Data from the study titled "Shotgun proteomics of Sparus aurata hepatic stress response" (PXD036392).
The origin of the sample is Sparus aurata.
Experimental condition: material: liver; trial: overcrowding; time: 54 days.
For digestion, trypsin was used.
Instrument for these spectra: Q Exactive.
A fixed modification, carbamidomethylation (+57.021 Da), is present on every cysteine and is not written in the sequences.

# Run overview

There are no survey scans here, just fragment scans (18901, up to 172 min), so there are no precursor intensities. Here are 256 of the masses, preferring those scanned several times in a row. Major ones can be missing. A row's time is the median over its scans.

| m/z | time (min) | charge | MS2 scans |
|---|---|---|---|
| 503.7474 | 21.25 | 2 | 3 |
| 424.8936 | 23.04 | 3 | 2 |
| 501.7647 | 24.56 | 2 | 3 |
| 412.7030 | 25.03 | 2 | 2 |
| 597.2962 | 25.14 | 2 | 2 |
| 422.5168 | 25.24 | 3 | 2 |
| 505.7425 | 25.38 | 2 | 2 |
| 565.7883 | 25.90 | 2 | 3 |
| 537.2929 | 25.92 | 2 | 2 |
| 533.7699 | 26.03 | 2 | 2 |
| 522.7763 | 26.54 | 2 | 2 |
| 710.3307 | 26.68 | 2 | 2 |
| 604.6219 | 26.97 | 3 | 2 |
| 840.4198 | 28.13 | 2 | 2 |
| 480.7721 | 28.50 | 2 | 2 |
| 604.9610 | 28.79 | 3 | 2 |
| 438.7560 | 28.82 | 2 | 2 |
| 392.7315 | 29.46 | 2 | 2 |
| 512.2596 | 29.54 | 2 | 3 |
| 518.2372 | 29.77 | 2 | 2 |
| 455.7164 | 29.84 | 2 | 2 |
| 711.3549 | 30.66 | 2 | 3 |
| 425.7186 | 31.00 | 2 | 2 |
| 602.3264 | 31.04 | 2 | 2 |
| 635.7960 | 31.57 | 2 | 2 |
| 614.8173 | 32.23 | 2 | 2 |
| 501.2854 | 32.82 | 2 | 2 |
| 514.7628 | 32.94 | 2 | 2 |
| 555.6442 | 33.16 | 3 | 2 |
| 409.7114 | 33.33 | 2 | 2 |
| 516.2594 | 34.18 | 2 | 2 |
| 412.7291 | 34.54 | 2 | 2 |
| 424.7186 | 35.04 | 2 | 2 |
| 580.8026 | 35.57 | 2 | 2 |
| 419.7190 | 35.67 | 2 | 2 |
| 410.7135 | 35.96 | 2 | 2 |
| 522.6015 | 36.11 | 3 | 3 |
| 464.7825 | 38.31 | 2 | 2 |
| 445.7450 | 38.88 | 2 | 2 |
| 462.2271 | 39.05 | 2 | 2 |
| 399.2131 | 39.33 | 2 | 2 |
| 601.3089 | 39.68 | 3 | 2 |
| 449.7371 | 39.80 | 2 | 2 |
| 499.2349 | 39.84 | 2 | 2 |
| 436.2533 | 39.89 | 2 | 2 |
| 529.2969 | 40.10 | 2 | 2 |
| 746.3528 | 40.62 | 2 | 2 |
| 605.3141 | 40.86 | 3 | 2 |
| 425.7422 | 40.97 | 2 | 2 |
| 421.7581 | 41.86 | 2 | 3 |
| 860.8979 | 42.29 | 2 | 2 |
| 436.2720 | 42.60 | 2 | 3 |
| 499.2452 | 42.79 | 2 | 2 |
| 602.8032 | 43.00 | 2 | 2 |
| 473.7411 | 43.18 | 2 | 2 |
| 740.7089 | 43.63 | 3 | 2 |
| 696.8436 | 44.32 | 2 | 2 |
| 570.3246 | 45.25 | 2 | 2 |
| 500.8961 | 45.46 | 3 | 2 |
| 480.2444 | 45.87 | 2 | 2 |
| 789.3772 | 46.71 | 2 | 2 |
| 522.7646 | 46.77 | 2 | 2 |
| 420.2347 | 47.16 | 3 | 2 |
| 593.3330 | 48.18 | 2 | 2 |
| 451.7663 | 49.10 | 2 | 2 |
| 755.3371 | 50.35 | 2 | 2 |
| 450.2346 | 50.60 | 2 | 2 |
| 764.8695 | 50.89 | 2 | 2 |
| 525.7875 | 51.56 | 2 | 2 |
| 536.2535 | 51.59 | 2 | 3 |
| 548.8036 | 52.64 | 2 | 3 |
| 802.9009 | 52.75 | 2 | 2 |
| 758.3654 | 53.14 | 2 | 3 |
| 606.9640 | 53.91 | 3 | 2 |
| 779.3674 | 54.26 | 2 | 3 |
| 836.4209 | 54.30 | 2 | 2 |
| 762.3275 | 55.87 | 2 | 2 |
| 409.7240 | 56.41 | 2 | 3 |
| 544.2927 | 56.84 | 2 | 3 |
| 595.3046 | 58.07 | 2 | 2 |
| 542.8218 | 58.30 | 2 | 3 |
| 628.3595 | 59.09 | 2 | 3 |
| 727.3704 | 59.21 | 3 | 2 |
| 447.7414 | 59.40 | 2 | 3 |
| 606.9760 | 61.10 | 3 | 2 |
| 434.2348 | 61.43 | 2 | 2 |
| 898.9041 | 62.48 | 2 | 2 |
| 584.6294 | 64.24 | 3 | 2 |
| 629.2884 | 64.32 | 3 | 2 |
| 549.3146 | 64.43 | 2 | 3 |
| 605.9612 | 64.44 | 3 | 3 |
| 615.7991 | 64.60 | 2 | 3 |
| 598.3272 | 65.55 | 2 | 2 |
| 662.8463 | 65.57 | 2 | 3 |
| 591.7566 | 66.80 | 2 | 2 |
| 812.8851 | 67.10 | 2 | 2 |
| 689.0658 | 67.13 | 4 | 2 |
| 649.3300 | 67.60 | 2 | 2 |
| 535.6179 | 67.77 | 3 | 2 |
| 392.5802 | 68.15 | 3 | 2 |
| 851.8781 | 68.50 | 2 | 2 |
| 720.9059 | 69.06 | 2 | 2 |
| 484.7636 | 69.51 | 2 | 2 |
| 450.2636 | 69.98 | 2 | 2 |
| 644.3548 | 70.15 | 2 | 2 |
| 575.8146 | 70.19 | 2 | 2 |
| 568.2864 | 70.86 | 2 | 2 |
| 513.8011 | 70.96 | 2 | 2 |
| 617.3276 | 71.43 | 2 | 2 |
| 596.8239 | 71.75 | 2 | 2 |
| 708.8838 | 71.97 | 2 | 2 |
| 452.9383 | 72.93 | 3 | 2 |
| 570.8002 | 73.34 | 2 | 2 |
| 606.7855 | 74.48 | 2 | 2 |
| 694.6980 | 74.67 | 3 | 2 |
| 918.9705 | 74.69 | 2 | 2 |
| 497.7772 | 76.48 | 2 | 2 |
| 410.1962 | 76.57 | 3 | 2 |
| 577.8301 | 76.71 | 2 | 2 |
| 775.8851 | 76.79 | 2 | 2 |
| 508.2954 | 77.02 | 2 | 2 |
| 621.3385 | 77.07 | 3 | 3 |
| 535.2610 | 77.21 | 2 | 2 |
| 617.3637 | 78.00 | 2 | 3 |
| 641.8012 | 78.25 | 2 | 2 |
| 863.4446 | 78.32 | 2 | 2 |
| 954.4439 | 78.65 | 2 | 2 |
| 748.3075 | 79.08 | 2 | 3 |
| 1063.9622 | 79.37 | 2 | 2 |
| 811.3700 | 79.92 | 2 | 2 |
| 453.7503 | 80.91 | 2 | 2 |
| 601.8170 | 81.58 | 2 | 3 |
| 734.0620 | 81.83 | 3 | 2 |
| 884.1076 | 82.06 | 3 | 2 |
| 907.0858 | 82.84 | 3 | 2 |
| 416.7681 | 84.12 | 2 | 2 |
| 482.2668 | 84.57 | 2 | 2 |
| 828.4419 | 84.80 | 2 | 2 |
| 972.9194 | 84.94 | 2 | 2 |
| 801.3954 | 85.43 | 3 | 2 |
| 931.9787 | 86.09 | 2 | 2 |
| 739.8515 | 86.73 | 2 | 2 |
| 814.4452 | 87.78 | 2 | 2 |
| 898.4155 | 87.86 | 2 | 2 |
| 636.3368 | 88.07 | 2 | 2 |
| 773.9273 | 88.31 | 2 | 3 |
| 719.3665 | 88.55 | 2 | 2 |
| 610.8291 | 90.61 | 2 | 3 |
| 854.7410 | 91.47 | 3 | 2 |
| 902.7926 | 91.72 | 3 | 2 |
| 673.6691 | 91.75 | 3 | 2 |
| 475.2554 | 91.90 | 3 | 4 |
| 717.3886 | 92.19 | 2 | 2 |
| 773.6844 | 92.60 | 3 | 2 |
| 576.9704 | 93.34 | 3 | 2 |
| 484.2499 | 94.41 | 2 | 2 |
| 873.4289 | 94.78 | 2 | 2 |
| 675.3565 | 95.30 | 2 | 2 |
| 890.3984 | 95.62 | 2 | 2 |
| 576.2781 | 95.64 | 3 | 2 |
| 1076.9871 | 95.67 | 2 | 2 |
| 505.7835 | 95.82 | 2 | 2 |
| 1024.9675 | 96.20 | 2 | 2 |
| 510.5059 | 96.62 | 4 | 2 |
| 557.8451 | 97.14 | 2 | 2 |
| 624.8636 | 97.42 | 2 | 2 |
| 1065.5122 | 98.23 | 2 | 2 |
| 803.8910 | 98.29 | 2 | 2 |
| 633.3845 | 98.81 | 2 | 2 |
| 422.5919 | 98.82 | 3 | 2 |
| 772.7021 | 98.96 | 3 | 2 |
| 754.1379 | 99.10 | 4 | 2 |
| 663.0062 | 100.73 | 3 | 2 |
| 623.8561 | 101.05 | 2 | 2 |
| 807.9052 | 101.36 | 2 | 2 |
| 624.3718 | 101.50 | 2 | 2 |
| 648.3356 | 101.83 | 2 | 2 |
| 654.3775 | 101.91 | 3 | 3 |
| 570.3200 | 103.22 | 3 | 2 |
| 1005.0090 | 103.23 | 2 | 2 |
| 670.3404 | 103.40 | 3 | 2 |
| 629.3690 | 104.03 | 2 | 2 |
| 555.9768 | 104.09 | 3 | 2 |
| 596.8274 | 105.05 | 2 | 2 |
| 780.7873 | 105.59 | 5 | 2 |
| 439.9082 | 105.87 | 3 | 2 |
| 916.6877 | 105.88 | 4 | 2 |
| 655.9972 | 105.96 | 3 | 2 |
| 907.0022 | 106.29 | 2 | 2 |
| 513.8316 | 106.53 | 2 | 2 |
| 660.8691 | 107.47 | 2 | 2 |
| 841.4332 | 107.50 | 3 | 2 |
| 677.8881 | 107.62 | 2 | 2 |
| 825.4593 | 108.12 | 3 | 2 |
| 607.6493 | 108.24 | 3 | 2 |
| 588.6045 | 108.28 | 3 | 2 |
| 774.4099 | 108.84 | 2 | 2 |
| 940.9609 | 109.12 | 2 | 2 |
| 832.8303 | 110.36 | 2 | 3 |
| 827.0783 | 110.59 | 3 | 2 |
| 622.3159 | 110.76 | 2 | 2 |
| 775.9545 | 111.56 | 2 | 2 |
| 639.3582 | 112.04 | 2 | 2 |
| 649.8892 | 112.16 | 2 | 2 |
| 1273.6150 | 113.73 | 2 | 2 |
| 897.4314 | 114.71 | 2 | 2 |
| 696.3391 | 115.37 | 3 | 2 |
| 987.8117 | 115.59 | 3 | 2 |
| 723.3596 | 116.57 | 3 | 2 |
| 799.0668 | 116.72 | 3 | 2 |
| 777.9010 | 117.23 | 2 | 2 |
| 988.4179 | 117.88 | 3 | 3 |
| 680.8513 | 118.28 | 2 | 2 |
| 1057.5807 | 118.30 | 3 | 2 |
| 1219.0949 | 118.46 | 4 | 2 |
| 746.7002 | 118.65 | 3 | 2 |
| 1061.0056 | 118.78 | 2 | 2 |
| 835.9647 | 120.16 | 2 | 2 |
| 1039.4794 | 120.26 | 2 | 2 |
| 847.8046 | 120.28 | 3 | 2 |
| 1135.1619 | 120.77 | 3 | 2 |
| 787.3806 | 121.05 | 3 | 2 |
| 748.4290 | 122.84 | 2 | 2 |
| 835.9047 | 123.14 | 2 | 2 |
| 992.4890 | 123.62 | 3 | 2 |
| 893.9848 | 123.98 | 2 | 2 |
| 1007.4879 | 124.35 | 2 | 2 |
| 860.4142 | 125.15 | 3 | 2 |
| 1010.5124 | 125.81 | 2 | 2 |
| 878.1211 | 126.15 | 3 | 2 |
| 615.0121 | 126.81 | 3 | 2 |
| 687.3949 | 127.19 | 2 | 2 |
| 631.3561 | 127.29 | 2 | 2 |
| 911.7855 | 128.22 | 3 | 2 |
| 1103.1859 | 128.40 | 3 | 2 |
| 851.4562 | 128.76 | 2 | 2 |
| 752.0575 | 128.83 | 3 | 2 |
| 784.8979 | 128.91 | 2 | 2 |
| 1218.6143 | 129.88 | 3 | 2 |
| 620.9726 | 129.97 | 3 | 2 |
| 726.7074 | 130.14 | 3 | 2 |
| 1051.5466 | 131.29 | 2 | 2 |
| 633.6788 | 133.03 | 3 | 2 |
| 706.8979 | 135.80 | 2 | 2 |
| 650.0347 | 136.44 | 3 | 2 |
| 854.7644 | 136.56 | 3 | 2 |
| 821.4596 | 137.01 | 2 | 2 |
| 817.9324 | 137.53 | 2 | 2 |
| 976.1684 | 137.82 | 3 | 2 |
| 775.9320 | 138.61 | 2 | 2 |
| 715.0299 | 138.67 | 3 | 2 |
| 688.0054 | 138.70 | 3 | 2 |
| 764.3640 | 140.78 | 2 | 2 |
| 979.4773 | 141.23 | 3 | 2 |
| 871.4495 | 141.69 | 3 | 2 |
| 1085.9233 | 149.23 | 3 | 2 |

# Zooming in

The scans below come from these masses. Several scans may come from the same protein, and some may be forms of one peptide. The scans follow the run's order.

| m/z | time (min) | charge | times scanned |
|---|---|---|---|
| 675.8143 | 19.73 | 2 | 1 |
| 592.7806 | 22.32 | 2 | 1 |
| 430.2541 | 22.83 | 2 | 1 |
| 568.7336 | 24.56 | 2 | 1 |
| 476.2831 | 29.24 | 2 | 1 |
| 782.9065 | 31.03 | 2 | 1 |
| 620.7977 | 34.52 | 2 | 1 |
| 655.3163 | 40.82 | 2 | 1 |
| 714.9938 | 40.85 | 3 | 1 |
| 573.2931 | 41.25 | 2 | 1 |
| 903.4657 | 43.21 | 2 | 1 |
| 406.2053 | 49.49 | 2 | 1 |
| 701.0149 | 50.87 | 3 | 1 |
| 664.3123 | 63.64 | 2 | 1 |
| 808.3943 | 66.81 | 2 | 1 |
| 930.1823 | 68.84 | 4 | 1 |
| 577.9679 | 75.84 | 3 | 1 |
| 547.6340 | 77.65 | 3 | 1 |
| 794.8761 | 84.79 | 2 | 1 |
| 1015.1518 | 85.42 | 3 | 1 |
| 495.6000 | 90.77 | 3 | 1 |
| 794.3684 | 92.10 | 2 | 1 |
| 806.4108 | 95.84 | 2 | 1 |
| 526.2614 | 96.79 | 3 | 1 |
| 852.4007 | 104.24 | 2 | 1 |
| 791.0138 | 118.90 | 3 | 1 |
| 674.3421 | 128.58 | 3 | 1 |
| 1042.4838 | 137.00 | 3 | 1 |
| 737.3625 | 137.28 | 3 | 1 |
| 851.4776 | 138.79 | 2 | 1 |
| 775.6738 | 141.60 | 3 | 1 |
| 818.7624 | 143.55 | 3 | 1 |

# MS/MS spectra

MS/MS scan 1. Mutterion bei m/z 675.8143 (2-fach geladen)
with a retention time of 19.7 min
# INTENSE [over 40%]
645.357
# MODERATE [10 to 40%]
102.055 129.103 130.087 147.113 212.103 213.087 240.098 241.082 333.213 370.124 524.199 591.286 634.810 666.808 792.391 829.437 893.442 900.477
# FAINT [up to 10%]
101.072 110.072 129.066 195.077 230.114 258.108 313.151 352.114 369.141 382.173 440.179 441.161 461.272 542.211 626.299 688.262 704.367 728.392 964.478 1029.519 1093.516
Proposed peptide: QEEATM[+15.9949]PSQSVK
Conf.: 0.99
From: EH domain-containing protein 1 (EHD1, A0A671WGY5)
Annotation: 101.072 (a1); 102.055 (immonium E); 129.103 (y1-18); 130.087 (y1-17); 147.113 (y1); 230.114 (a2); 240.098 (b2-18); 241.082 (b2-17); 258.108 (b2); 313.151 (PSQ internal); 333.213 (y3); 369.141 (b3-18); 370.124 (b3-17); 440.179 (b4-18); 441.161 (b4-17); 461.272 (y4); 542.211 (b5-17); 645.357 (y6); 666.808 (precursor-18^2+); 688.262 (b6-18); 728.392 (y7-64); 792.391 (y7); 829.437 (y8-64); 893.442 (y8); 900.477 (y9-64); 964.478 (y9); 1029.519 (y10-64); 1093.516 (y10)

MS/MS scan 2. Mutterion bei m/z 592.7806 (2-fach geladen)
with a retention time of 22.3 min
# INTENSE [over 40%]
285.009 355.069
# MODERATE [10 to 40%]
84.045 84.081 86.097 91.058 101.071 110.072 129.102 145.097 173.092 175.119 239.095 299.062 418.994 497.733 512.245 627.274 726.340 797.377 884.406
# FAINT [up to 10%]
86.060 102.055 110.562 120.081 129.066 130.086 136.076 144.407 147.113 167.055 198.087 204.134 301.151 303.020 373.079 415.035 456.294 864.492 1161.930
Proposed peptide: TAQSAVDSSYR
Conf.: 0.99
From: Synaptosomal-associated protein 29 (SNAP29, A0A671YCW7)
Annotation: 84.045 (immonium Q-17); 101.071 (immonium Q); 136.076 (immonium Y); 145.097 (a2); 173.092 (b2); 175.119 (y1); 301.151 (b3); 497.733 (y9-18^2+); 512.245 (y4); 627.274 (y5); 726.340 (y6); 797.377 (y7); 884.406 (y8)

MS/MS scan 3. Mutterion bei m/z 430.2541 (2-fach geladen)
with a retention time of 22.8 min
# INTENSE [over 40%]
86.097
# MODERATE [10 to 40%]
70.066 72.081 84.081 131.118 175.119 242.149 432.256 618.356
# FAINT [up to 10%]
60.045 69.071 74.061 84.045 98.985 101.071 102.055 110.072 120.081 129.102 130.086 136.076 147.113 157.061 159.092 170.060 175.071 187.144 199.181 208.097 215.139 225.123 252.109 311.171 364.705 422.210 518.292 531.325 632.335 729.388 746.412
Proposed peptide: IQSVSAVR
Conf.: 0.99
From: Threonine synthase-like 2 (THNSL2, A0A671Y9U6)
Annotation: 60.045 (immonium S); 72.081 (immonium V); 84.045 (immonium Q-17); 86.097 (immonium L/I); 101.071 (immonium Q); 175.119 (y1); 225.123 (b2-17); 242.149 (b2); 311.171 (b3-18); 364.705 (y7-18^2+); 432.256 (y4); 531.325 (y5); 618.356 (y6); 729.388 (y7-17); 746.412 (y7)

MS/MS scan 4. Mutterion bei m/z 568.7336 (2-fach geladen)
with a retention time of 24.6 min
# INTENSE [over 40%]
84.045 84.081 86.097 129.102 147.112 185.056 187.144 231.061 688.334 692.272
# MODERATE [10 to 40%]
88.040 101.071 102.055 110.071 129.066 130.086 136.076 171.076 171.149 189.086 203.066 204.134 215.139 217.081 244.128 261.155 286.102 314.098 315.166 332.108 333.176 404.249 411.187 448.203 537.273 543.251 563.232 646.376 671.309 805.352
Proposed peptide: DDTLEDDEGK
Conf.: 0.99
From: Eukaryotic translation initiation factor 2 subunit 2 (EIF2S2, A0A671VTR2)
Annotation: 84.045 (immonium E-18); 84.081 (immonium K-17); 86.097 (immonium L/I); 88.040 (a1); 102.055 (immonium E); 129.102 (y1-18); 130.086 (y1-17); 147.112 (y1); 187.144 (TL-28 internal); 189.086 (DT-28 internal); 203.066 (a2); 204.134 (y2); 215.139 (TL internal); 217.081 (DT internal); 231.061 (b2); 314.098 (b3-18); 315.166 (y3-18); 332.108 (b3); 333.176 (y3); 448.203 (y4); 563.232 (y5); 692.272 (y6); 805.352 (y7)

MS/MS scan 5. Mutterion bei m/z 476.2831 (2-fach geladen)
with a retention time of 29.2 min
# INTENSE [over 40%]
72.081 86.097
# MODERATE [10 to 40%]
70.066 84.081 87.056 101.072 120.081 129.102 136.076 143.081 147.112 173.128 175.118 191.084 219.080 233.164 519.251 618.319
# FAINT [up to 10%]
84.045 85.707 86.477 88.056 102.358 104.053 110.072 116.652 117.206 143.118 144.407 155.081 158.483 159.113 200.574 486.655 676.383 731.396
Proposed peptide: no peptide assigned

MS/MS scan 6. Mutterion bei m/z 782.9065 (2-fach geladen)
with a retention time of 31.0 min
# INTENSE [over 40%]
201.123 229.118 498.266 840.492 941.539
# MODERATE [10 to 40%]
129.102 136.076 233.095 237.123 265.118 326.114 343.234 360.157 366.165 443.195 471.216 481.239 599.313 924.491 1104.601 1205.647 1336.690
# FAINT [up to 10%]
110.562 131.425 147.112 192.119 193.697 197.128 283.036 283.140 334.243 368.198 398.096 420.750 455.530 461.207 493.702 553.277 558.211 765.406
Proposed peptide: VEMTYTPTNGKPVK
Conf.: 0.99
From: Isocitrate dehydrogenase [NADP] (IDH1, A0A671YFF8)
Annotation: 129.102 (y1-18); 136.076 (immonium Y); 147.112 (y1); 197.128 (PV internal); 201.123 (a2); 229.118 (b2); 233.095 (MT internal); 237.123 (TY-28 internal); 265.118 (TY internal); 343.234 (y3); 360.157 (b3); 366.165 (TYT internal); 420.750 (y8^2+); 443.195 (b4-18); 461.207 (b4); 498.266 (PTNGK internal); 840.492 (y8); 941.539 (y9); 1104.601 (y10); 1205.647 (y11); 1336.690 (y12)

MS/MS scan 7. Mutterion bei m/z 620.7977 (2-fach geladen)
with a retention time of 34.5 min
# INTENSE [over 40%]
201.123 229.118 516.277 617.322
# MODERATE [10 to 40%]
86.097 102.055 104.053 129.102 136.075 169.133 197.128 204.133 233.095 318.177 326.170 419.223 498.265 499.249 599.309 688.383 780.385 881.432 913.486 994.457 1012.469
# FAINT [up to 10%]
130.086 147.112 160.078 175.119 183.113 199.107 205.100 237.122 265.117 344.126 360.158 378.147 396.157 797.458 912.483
Against scan 6, the neutral mass is about 324.22 Da lighter. The peaks in common include scan 6's b2, b3 and y1. Moved by the same mass: that scan's y8 to 516.277 (y5 here), y9 to 617.322 (y6 here), y10 to 780.385 (y7 here), y11 to 881.432 (y8 here), y12 to 1012.469 (y9 here).
Proposed peptide: VEMTYTPTNGK
Conf.: 0.99
From: Isocitrate dehydrogenase [NADP] (IDH1, A0A671YFF8)
Annotation: 102.055 (immonium E); 104.053 (immonium M); 129.102 (y1-18); 130.086 (y1-17); 136.075 (immonium Y); 147.112 (y1); 199.107 (TP internal); 201.123 (a2); 204.133 (y2); 205.100 (MT-28 internal); 229.118 (b2); 233.095 (MT internal); 237.122 (TY-28 internal); 265.117 (TY internal); 318.177 (y3); 360.158 (b3); 378.147 (MTY-18 internal); 396.157 (MTY internal); 419.223 (y4); 498.265 (y5-18); 499.249 (y5-17); 516.277 (y5); 599.309 (y6-18); 617.322 (y6); 780.385 (y7); 881.432 (y8); 994.457 (y9-18); 1012.469 (y9)

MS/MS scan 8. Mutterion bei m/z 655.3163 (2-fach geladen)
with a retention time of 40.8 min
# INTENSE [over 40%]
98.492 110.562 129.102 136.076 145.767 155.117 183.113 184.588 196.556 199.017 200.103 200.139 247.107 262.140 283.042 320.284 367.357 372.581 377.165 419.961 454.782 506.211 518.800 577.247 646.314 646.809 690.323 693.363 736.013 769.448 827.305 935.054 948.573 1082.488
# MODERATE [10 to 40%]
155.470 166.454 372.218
Proposed peptide: QVYTQLAEDDK
Conf.: 0.99
From: Transcription factor A, mitochondrial (TFAM, A0A671V6N4)
Annotation: 129.102 (y1-18); 136.076 (immonium Y); 200.139 (a2); 262.140 (y2); 377.165 (y3); 506.211 (y4); 577.247 (y5); 646.314 (precursor-18^2+); 646.809 (precursor-17^2+); 690.323 (y6); 1082.488 (y9)

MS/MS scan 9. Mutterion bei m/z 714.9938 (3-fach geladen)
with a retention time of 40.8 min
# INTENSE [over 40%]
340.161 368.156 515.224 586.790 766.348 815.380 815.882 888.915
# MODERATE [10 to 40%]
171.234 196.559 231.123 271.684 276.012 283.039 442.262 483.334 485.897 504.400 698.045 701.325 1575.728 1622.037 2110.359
Proposed peptide: no confident match

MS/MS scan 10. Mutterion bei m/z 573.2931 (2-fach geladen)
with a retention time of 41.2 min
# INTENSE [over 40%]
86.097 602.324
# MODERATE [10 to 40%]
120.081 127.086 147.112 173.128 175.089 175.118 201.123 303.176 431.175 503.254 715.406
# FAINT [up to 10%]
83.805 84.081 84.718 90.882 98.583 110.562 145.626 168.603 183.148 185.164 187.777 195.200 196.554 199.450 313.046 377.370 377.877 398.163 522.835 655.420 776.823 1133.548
Proposed peptide: LSDDIVAEQR
Conf.: 0.99
From: Ribosyldihydronicotinamide dehydrogenase [quinone] (NQO2, A0A671X0P2)
Annotation: 86.097 (immonium L/I); 173.128 (a2); 175.118 (y1); 201.123 (b2); 303.176 (y2); 431.175 (b4); 503.254 (y4); 602.324 (y5); 715.406 (y6)

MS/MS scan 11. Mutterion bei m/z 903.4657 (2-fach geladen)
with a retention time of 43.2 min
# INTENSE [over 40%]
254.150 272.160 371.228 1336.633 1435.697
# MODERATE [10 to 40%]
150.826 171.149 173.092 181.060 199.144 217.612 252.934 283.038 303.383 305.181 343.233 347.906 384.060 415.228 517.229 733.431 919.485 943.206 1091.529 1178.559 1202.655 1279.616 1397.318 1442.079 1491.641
Proposed peptide: ATVVVGTSGDTGGSAIQSAK
Conf.: 0.90
From: Threonine synthase-like 2 (THNSL2, A0A671Y9U6)
Annotation: 171.149 (VV-28 internal); 173.092 (b2); 199.144 (VV internal); 254.150 (b3-18); 272.160 (b3); 305.181 (y3); 343.233 (a4); 371.228 (b4); 415.228 (y4-18); 919.485 (y10); 1091.529 (y12); 1178.559 (y13); 1279.616 (y14); 1336.633 (y15); 1435.697 (y16)

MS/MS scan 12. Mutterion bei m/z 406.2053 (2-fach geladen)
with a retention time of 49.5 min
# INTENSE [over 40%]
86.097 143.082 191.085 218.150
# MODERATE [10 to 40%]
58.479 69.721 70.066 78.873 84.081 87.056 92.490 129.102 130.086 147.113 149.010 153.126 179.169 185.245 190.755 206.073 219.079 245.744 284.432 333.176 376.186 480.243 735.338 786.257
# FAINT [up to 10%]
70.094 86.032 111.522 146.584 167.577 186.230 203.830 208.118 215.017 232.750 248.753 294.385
Proposed peptide: SMIFDAK
Conf.: 0.99
From: ATP synthase subunit b (ATP5PB, A0A671TKW0)
Annotation: 84.081 (immonium K-17); 86.097 (immonium L/I); 129.102 (y1-18); 130.086 (y1-17); 147.113 (y1); 191.085 (a2); 218.150 (y2); 219.079 (b2); 333.176 (y3); 376.186 (IFD internal); 480.243 (y4)

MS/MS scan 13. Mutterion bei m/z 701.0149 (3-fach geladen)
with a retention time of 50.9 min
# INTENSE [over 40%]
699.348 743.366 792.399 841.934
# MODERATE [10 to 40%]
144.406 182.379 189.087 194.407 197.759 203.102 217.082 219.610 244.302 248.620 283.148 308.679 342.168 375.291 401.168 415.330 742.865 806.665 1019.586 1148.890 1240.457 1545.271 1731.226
Proposed peptide: SETTVVSPGTEGAPSSRPWR
Conf.: 0.90
From: LIM domain and actin-binding protein 1-like (LOC115584052, A0A671YEX2)
Annotation: 189.087 (a2); 203.102 (TT internal); 217.082 (b2); 401.168 (b4-18); 699.348 (y13^2+); 742.865 (y14^2+); 743.366 (y14^2+ iso1); 792.399 (y15^2+); 841.934 (y16^2+)

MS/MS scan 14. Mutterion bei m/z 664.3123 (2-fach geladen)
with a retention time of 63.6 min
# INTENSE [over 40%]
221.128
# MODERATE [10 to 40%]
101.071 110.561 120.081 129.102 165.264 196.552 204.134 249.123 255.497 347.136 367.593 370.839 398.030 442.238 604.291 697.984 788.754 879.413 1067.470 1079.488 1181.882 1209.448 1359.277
Proposed peptide: TFAEFQQDVDK
Conf.: 0.90
From: Medium-chain acyl-CoA ligase ACSF2, mitochondrial (ACSF2, A0A671YHJ5)
Annotation: 101.071 (immonium Q); 120.081 (immonium F); 129.102 (y1-18); 221.128 (a2); 249.123 (b2); 604.291 (y5); 879.413 (y7); 1079.488 (y9)

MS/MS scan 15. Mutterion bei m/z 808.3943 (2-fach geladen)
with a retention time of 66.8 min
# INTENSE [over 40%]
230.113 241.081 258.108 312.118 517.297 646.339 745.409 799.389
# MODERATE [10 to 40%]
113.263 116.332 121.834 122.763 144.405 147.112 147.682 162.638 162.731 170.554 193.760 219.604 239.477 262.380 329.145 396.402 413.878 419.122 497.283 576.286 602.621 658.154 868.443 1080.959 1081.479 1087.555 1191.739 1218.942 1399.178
Proposed peptide: QEAAENDIVELEQK
Conf.: 0.99
From: Ribosome binding protein 1a (RRBP1, A0A671YV38)
Annotation: 147.112 (y1); 230.113 (a2); 241.081 (b2-17); 258.108 (b2); 312.118 (b3-17); 329.145 (b3); 517.297 (y4); 646.339 (y5); 745.409 (y6); 799.389 (precursor-18^2+); 1081.479 (b10-18); 1087.555 (y9)

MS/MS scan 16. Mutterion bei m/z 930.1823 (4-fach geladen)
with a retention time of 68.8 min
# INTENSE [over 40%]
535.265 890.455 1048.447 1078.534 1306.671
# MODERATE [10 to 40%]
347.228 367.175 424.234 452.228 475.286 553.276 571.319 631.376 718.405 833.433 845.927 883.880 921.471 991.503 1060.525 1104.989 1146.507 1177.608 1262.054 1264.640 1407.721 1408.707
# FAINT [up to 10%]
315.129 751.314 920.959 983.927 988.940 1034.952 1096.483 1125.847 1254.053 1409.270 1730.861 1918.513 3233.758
Proposed peptide: DSLTGNTSHGQNTSHSLDNELTSGSVSTGDSGVQSLK
Conf.: 0.90
From: Monocarboxylate transporter 7 (SLC16A6, A0A671TVU9)
Annotation: 347.228 (y3); 475.286 (y4); 631.376 (y6); 718.405 (y7); 833.433 (y8); 890.455 (y9); 983.927 (b19^2+); 991.503 (y10); 1048.447 (b20^2+); 1060.525 (y11-18); 1078.534 (y11); 1096.483 (b21-17^2+); 1104.989 (b21^2+); 1146.507 (b22-18^2+); 1177.608 (y12); 1262.054 (b25-18^2+); 1264.640 (y13)

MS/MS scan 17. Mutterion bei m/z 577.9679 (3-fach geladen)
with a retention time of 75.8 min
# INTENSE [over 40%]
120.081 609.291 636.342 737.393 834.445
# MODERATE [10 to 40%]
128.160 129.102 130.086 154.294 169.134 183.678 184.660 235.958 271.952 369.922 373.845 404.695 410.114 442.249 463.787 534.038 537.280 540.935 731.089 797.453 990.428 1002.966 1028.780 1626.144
Proposed peptide: KPGDWGAVSPTVQSFR
Conf.: 0.90
From: Crystallin gamma S (CRYGS, A0A671YD98)
Annotation: 120.081 (immonium F); 537.280 (y4); 636.342 (y5); 737.393 (y6); 834.445 (y7)

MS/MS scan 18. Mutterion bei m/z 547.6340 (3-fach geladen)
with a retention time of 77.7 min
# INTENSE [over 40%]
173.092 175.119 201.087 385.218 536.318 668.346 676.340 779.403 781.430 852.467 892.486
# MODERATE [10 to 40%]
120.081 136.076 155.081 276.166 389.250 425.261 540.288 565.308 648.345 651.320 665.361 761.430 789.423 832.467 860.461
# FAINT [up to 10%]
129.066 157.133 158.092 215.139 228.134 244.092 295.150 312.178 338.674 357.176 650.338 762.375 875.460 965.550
Proposed peptide: RLDYQIALQDLHR
Conf.: 0.99
From: ATP synthase subunit b (ATP5PB, A0A671TKW0)
Annotation: 136.076 (immonium Y); 158.092 (y1-17); 175.119 (y1); 244.092 (QD internal); 295.150 (y2-17); 312.178 (y2); 338.674 (b5^2+); 357.176 (LQD internal); 385.218 (b3); 425.261 (y3); 540.288 (y4); 648.345 (a5); 650.338 (y5-18); 651.320 (y5-17); 665.361 (b11^2+); 668.346 (y5); 676.340 (b5); 761.430 (a6); 781.430 (y6); 789.423 (b6); 832.467 (a7); 852.467 (y7); 860.461 (b7); 965.550 (y8)
Probably mixed in: AELNEFLTR (2+), giving 201.087 (b2); 276.166 (y2); 389.250 (y3); 536.318 (y4); 779.403 (y6); 892.486 (y7)

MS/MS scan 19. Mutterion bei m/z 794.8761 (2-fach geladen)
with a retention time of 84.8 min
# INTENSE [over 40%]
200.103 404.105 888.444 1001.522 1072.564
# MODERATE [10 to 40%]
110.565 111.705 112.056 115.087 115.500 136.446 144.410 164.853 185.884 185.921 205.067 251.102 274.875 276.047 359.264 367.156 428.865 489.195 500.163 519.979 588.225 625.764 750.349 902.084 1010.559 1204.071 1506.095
Proposed peptide: unidentified

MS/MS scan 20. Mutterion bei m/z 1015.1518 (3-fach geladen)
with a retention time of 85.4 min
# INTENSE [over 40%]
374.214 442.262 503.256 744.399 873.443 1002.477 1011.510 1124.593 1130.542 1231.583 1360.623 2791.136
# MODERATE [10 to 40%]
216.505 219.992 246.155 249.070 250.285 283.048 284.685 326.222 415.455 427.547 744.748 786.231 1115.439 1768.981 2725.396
Proposed peptide: KEPQIQSEAISEEDVETQEEQIEQAR
Conf.: 0.90
From: LIM domain and actin-binding protein 1-like (LOC115584052, A0A671YEX2)
Annotation: 246.155 (y2); 374.214 (y3); 503.256 (y4); 744.399 (y6); 873.443 (y7); 1002.477 (y8); 1011.510 (b9); 1124.593 (b10); 1130.542 (y9); 1231.583 (y10); 1360.623 (y11)

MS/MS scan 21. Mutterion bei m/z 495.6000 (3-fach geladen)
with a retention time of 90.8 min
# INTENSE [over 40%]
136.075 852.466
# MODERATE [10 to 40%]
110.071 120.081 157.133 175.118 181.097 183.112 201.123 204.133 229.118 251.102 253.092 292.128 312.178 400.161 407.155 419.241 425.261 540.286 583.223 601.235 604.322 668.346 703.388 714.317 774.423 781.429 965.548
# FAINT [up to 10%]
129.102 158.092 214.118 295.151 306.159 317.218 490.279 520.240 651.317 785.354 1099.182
Relative to scan 18, the neutral mass is about 156.10 Da lighter. The peaks in common include scan 18's y1, y2, y3, y4, y5, y6, y7 and y8. Shifted by that mass: that scan's b3 to 229.118 (b2 here), b5 to 520.240 (b4 here).
Proposed peptide: LDYQIALQDLHR
Conf.: 0.99
From: ATP synthase subunit b (ATP5PB, A0A671TKW0)
Annotation: 110.071 (immonium H); 136.075 (immonium Y); 158.092 (y1-17); 175.118 (y1); 201.123 (a2); 229.118 (b2); 292.128 (YQ internal); 295.151 (y2-17); 312.178 (y2); 407.155 (DYQ internal); 425.261 (y3); 520.240 (b4); 540.286 (y4); 651.317 (y5-17); 668.346 (y5); 781.429 (y6); 852.466 (y7); 965.548 (y8)

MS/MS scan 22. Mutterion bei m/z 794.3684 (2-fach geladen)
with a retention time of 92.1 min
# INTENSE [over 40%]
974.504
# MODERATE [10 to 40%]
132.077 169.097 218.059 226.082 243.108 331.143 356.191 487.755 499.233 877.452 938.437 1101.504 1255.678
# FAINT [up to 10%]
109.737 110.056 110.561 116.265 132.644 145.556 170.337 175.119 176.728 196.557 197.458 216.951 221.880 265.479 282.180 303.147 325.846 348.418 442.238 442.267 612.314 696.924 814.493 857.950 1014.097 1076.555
Proposed peptide: NQIMYGVQFDNMK
Conf.: 0.90
From: Sulfotransferase (LOC115584909, A0A671VJY2)
Annotation: 226.082 (b2-17); 243.108 (b2); 356.191 (b3); 938.437 (y8); 1101.504 (y9)

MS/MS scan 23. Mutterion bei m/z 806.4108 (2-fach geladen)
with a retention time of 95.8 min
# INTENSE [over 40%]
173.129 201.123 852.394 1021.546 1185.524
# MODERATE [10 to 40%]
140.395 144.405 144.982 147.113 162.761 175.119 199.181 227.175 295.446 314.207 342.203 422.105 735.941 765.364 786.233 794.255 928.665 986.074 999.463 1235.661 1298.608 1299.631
Proposed peptide: TVILDAFSSSSEEVK
Conf.: 0.99
From: Cullin-associated and neddylation-dissociated 1 (CAND1, A0A671W972)
Annotation: 147.113 (y1); 173.129 (a2); 199.181 (IL-28 internal); 201.123 (b2); 227.175 (IL internal); 314.207 (b3); 342.203 (ILD internal); 765.364 (y7); 852.394 (y8); 999.463 (y9); 1185.524 (y11); 1298.608 (y12)

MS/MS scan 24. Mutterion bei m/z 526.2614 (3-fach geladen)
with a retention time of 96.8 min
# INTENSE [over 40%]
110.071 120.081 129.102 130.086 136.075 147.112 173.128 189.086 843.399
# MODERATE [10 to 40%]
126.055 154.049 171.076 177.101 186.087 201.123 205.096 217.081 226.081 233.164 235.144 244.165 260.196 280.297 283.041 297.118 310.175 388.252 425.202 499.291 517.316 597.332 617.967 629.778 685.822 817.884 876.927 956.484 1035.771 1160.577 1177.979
Proposed peptide: SETVGFIMDHLEAK
Conf.: 0.90
From: Medium-chain acyl-CoA ligase ACSF2, mitochondrial (ACSF2, A0A671YHJ5)
Annotation: 110.071 (immonium H); 120.081 (immonium F); 129.102 (y1-18); 130.086 (y1-17); 147.112 (y1); 177.101 (GF-28 internal); 189.086 (a2); 201.123 (y2-17); 205.096 (GF internal); 217.081 (b2); 597.332 (y5); 843.399 (y7); 956.484 (y8); 1160.577 (y10)

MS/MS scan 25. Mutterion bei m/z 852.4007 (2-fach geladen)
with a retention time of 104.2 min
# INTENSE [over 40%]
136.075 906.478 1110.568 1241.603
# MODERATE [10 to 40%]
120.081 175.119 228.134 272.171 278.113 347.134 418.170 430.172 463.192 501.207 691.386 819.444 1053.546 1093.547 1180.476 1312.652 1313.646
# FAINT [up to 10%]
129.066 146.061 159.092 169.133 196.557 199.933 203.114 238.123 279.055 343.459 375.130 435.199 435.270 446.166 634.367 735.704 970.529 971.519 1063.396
Proposed peptide: GGYNAMGFSQGAQFLR
Conf.: 0.99
From: Palmitoyl-protein thioesterase 1 (PPT1, A0A671U5R9)
Annotation: 120.081 (immonium F); 129.066 (GA internal); 136.075 (immonium Y); 175.119 (y1); 278.113 (b3); 375.130 (b4-17); 435.199 (a5); 435.270 (y3); 446.166 (b5-17); 463.192 (b5); 634.367 (y5); 691.386 (y6); 819.444 (y7); 906.478 (y8); 1053.546 (y9); 1093.547 (y10-17); 1110.568 (y10); 1241.603 (y11); 1312.652 (y12); 1313.646 (y12 iso1)

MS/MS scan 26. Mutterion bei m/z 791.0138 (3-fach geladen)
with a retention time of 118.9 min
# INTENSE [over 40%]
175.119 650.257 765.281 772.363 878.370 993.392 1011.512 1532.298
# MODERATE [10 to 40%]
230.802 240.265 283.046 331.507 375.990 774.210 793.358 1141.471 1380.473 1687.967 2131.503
Proposed peptide: EFASSHIPGASFFDIDECADR
Conf.: 0.90
From: Sulfurtransferase (LOC115576048, A0A671WIK7)
Annotation: 175.119 (y1); 650.257 (y5); 765.281 (y6); 772.363 (b7); 878.370 (y7); 993.392 (y8)

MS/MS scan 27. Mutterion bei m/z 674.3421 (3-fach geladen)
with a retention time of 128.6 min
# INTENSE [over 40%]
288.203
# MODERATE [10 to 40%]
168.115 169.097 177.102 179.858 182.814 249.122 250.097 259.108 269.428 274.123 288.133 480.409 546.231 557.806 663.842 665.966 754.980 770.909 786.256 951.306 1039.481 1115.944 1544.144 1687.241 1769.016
Proposed peptide: EFGFTIPDRPIMVDDIR
Conf.: 0.90
From: 5-oxoprolinase, ATP-hydrolysing (OPLAH, A0A671WEW8)
Annotation: 249.122 (a2); 259.108 (b2-18); 288.203 (y2); 557.806 (y9^2+); 663.842 (y11^2+); 770.909 (y13^2+)

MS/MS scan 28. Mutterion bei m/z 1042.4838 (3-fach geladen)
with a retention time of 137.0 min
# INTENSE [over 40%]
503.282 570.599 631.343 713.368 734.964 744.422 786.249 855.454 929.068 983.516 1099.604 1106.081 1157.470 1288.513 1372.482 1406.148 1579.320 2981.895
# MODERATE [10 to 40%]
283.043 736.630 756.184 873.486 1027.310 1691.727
Proposed peptide: no peptide assigned

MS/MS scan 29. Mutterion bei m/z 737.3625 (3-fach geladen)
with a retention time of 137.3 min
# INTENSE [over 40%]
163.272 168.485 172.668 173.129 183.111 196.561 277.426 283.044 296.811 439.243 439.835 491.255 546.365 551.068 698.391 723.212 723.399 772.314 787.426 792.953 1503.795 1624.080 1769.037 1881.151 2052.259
Proposed peptide: QTNDAQNVMAELTAFQTVTK
Conf.: 0.60
Alternative assignments: none of these (prob. 0.40)
From: Ribosome binding protein 1a (RRBP1, A0A671YV38), if the peptide is right
Annotation: 439.243 (y8-18^2+); 723.399 (y6); 772.314 (b7)

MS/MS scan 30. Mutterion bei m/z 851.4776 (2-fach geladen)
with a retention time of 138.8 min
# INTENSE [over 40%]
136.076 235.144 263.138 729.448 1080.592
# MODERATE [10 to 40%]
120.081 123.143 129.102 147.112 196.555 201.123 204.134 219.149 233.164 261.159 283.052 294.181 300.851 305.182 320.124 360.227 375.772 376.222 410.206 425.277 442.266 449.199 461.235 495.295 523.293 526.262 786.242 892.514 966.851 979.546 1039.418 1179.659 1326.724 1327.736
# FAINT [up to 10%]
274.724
Proposed peptide: YVLFVTSYPLTITGK
Conf.: 0.99
From: Medium-chain acyl-CoA ligase ACSF2, mitochondrial (ACSF2, A0A671YHJ5)
Annotation: 120.081 (immonium F); 129.102 (y1-18); 136.076 (immonium Y); 147.112 (y1); 201.123 (VT internal); 204.134 (y2); 233.164 (LF-28 internal); 235.144 (a2); 261.159 (LF internal); 263.138 (b2); 305.182 (y3); 360.227 (VLF internal); 376.222 (b3); 425.277 (PLTI internal); 449.199 (TSYP internal); 495.295 (a4); 523.293 (b4); 729.448 (y7); 892.514 (y8); 979.546 (y9); 1080.592 (y10); 1179.659 (y11); 1326.724 (y12); 1327.736 (y12 iso1)

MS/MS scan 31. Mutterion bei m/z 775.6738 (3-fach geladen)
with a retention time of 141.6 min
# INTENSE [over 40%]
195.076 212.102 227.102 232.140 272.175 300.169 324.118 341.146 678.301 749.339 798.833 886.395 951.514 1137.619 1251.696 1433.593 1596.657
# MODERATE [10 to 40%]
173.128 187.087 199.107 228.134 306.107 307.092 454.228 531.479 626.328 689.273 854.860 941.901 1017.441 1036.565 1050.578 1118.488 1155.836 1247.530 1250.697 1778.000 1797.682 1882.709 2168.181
Proposed peptide: NPELFQYGEETMHAWMEGR
Conf.: 0.99
From: Ribosyldihydronicotinamide dehydrogenase [quinone] (NQO2, A0A671X0P2)
Annotation: 195.076 (b2-17); 199.107 (PE-28 internal); 212.102 (b2); 227.102 (PE internal); 232.140 (y2); 324.118 (b3-17); 341.146 (b3); 454.228 (b4); 678.301 (y5); 749.339 (y6); 798.833 (y13^2+); 886.395 (y7); 1017.441 (y8); 1118.488 (y9); 1247.530 (y10); 1433.593 (y12); 1596.657 (y13)

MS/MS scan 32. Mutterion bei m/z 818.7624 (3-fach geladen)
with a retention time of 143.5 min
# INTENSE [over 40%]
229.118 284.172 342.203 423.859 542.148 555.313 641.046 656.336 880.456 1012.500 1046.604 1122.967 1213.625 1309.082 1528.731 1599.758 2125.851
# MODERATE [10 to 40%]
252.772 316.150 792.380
Proposed peptide: LDLLSTLVASDNSIDQLSGDIHK
Conf.: 0.90
From: Leucine rich repeat containing 47 (LRRC47, A0A671U3E4)
Annotation: 229.118 (b2); 284.172 (y2); 316.150 (SID internal); 342.203 (b3); 656.336 (y6); 880.456 (y8-17); 1012.500 (y9); 1528.731 (y14); 1599.758 (y15)

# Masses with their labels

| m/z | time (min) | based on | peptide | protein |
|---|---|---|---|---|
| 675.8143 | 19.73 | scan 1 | QEEATM[+15.9949]PSQSVK | EHD1 |
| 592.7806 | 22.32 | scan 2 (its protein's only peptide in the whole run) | TAQSAVDSSYR | SNAP29 (rests on one peptide) |
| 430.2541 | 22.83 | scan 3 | IQSVSAVR | THNSL2 |
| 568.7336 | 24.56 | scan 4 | DDTLEDDEGK | EIF2S2 |
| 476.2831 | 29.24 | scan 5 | not assigned | - |
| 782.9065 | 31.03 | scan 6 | VEMTYTPTNGKPVK | IDH1 |
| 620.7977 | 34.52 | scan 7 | VEMTYTPTNGK | IDH1 |
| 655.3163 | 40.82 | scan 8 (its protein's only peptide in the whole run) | QVYTQLAEDDK | TFAM (rests on one peptide) |
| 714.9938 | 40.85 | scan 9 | not assigned | - |
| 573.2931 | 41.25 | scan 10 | LSDDIVAEQR | NQO2 |
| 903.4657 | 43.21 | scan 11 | ATVVVGTSGDTGGSAIQSAK | THNSL2 |
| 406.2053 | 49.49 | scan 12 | SMIFDAK | ATP5PB |
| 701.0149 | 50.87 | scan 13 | SETTVVSPGTEGAPSSRPWR | LIM domain and actin-binding protein 1-like (A0A671YEX2) |
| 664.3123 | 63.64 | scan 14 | TFAEFQQDVDK | ACSF2 |
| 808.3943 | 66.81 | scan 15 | QEAAENDIVELEQK | RRBP1 |
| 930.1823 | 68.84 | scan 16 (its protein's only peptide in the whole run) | DSLTGNTSHGQNTSHSLDNELTSGSVSTGDSGVQSLK | SLC16A6 (rests on one peptide) |
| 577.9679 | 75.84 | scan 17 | KPGDWGAVSPTVQSFR | CRYGS |
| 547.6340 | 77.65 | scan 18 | RLDYQIALQDLHR | ATP5PB |
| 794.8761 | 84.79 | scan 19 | not assigned | - |
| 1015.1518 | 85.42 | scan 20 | KEPQIQSEAISEEDVETQEEQIEQAR | LIM domain and actin-binding protein 1-like (A0A671YEX2) |
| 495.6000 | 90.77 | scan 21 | LDYQIALQDLHR | ATP5PB |
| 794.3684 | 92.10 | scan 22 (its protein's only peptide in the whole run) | NQIMYGVQFDNMK | Sulfotransferase (A0A671VJY2) (rests on one peptide) |
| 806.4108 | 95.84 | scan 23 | TVILDAFSSSSEEVK | CAND1 |
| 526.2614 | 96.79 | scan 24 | SETVGFIMDHLEAK | ACSF2 |
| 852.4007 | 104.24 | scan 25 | GGYNAMGFSQGAQFLR | PPT1 |
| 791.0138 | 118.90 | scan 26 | EFASSHIPGASFFDIDECADR | Sulfurtransferase (A0A671WIK7) |
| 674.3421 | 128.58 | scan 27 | EFGFTIPDRPIMVDDIR | OPLAH |
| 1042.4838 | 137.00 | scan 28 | not assigned | - |
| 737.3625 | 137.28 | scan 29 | QTNDAQNVMAELTAFQTVTK (uncertain) | RRBP1, if the peptide is right |
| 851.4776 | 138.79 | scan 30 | YVLFVTSYPLTITGK | ACSF2 |
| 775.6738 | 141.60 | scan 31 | NPELFQYGEETMHAWMEGR | NQO2 |
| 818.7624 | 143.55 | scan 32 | LDLLSTLVASDNSIDQLSGDIHK | LRRC47 |

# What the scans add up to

- Scans 3 and 11: 2 peptides of Threonine synthase-like 2 (THNSL2, A0A671Y9U6). These scans cover residues 135-154 and 473-480 of its 488 residues.
- Scans 6 and 7: 2 peptides of Isocitrate dehydrogenase [NADP] (IDH1, A0A671YFF8). These scans cover residues 158-171 of its 420 residues.
- Scans 10 and 31: 2 peptides of Ribosyldihydronicotinamide dehydrogenase [quinone] (NQO2, A0A671X0P2). These scans cover residues 66-94 of its 285 residues.
- Scans 12, 18 and 21: 3 peptides of ATP synthase subunit b (ATP5PB, A0A671TKW0). These scans cover residues 210-216 and 242-254 of its 300 residues.
- Scans 13 and 20: 2 peptides of LIM domain and actin-binding protein 1-like (LOC115584052, A0A671YEX2). These scans cover residues 453-472 and 565-590 of its 668 residues.
- Scans 14, 24 and 30: 3 peptides of Medium-chain acyl-CoA ligase ACSF2, mitochondrial (ACSF2, A0A671YHJ5). These scans cover residues 98-108, 424-437 and 579-593 of its 613 residues.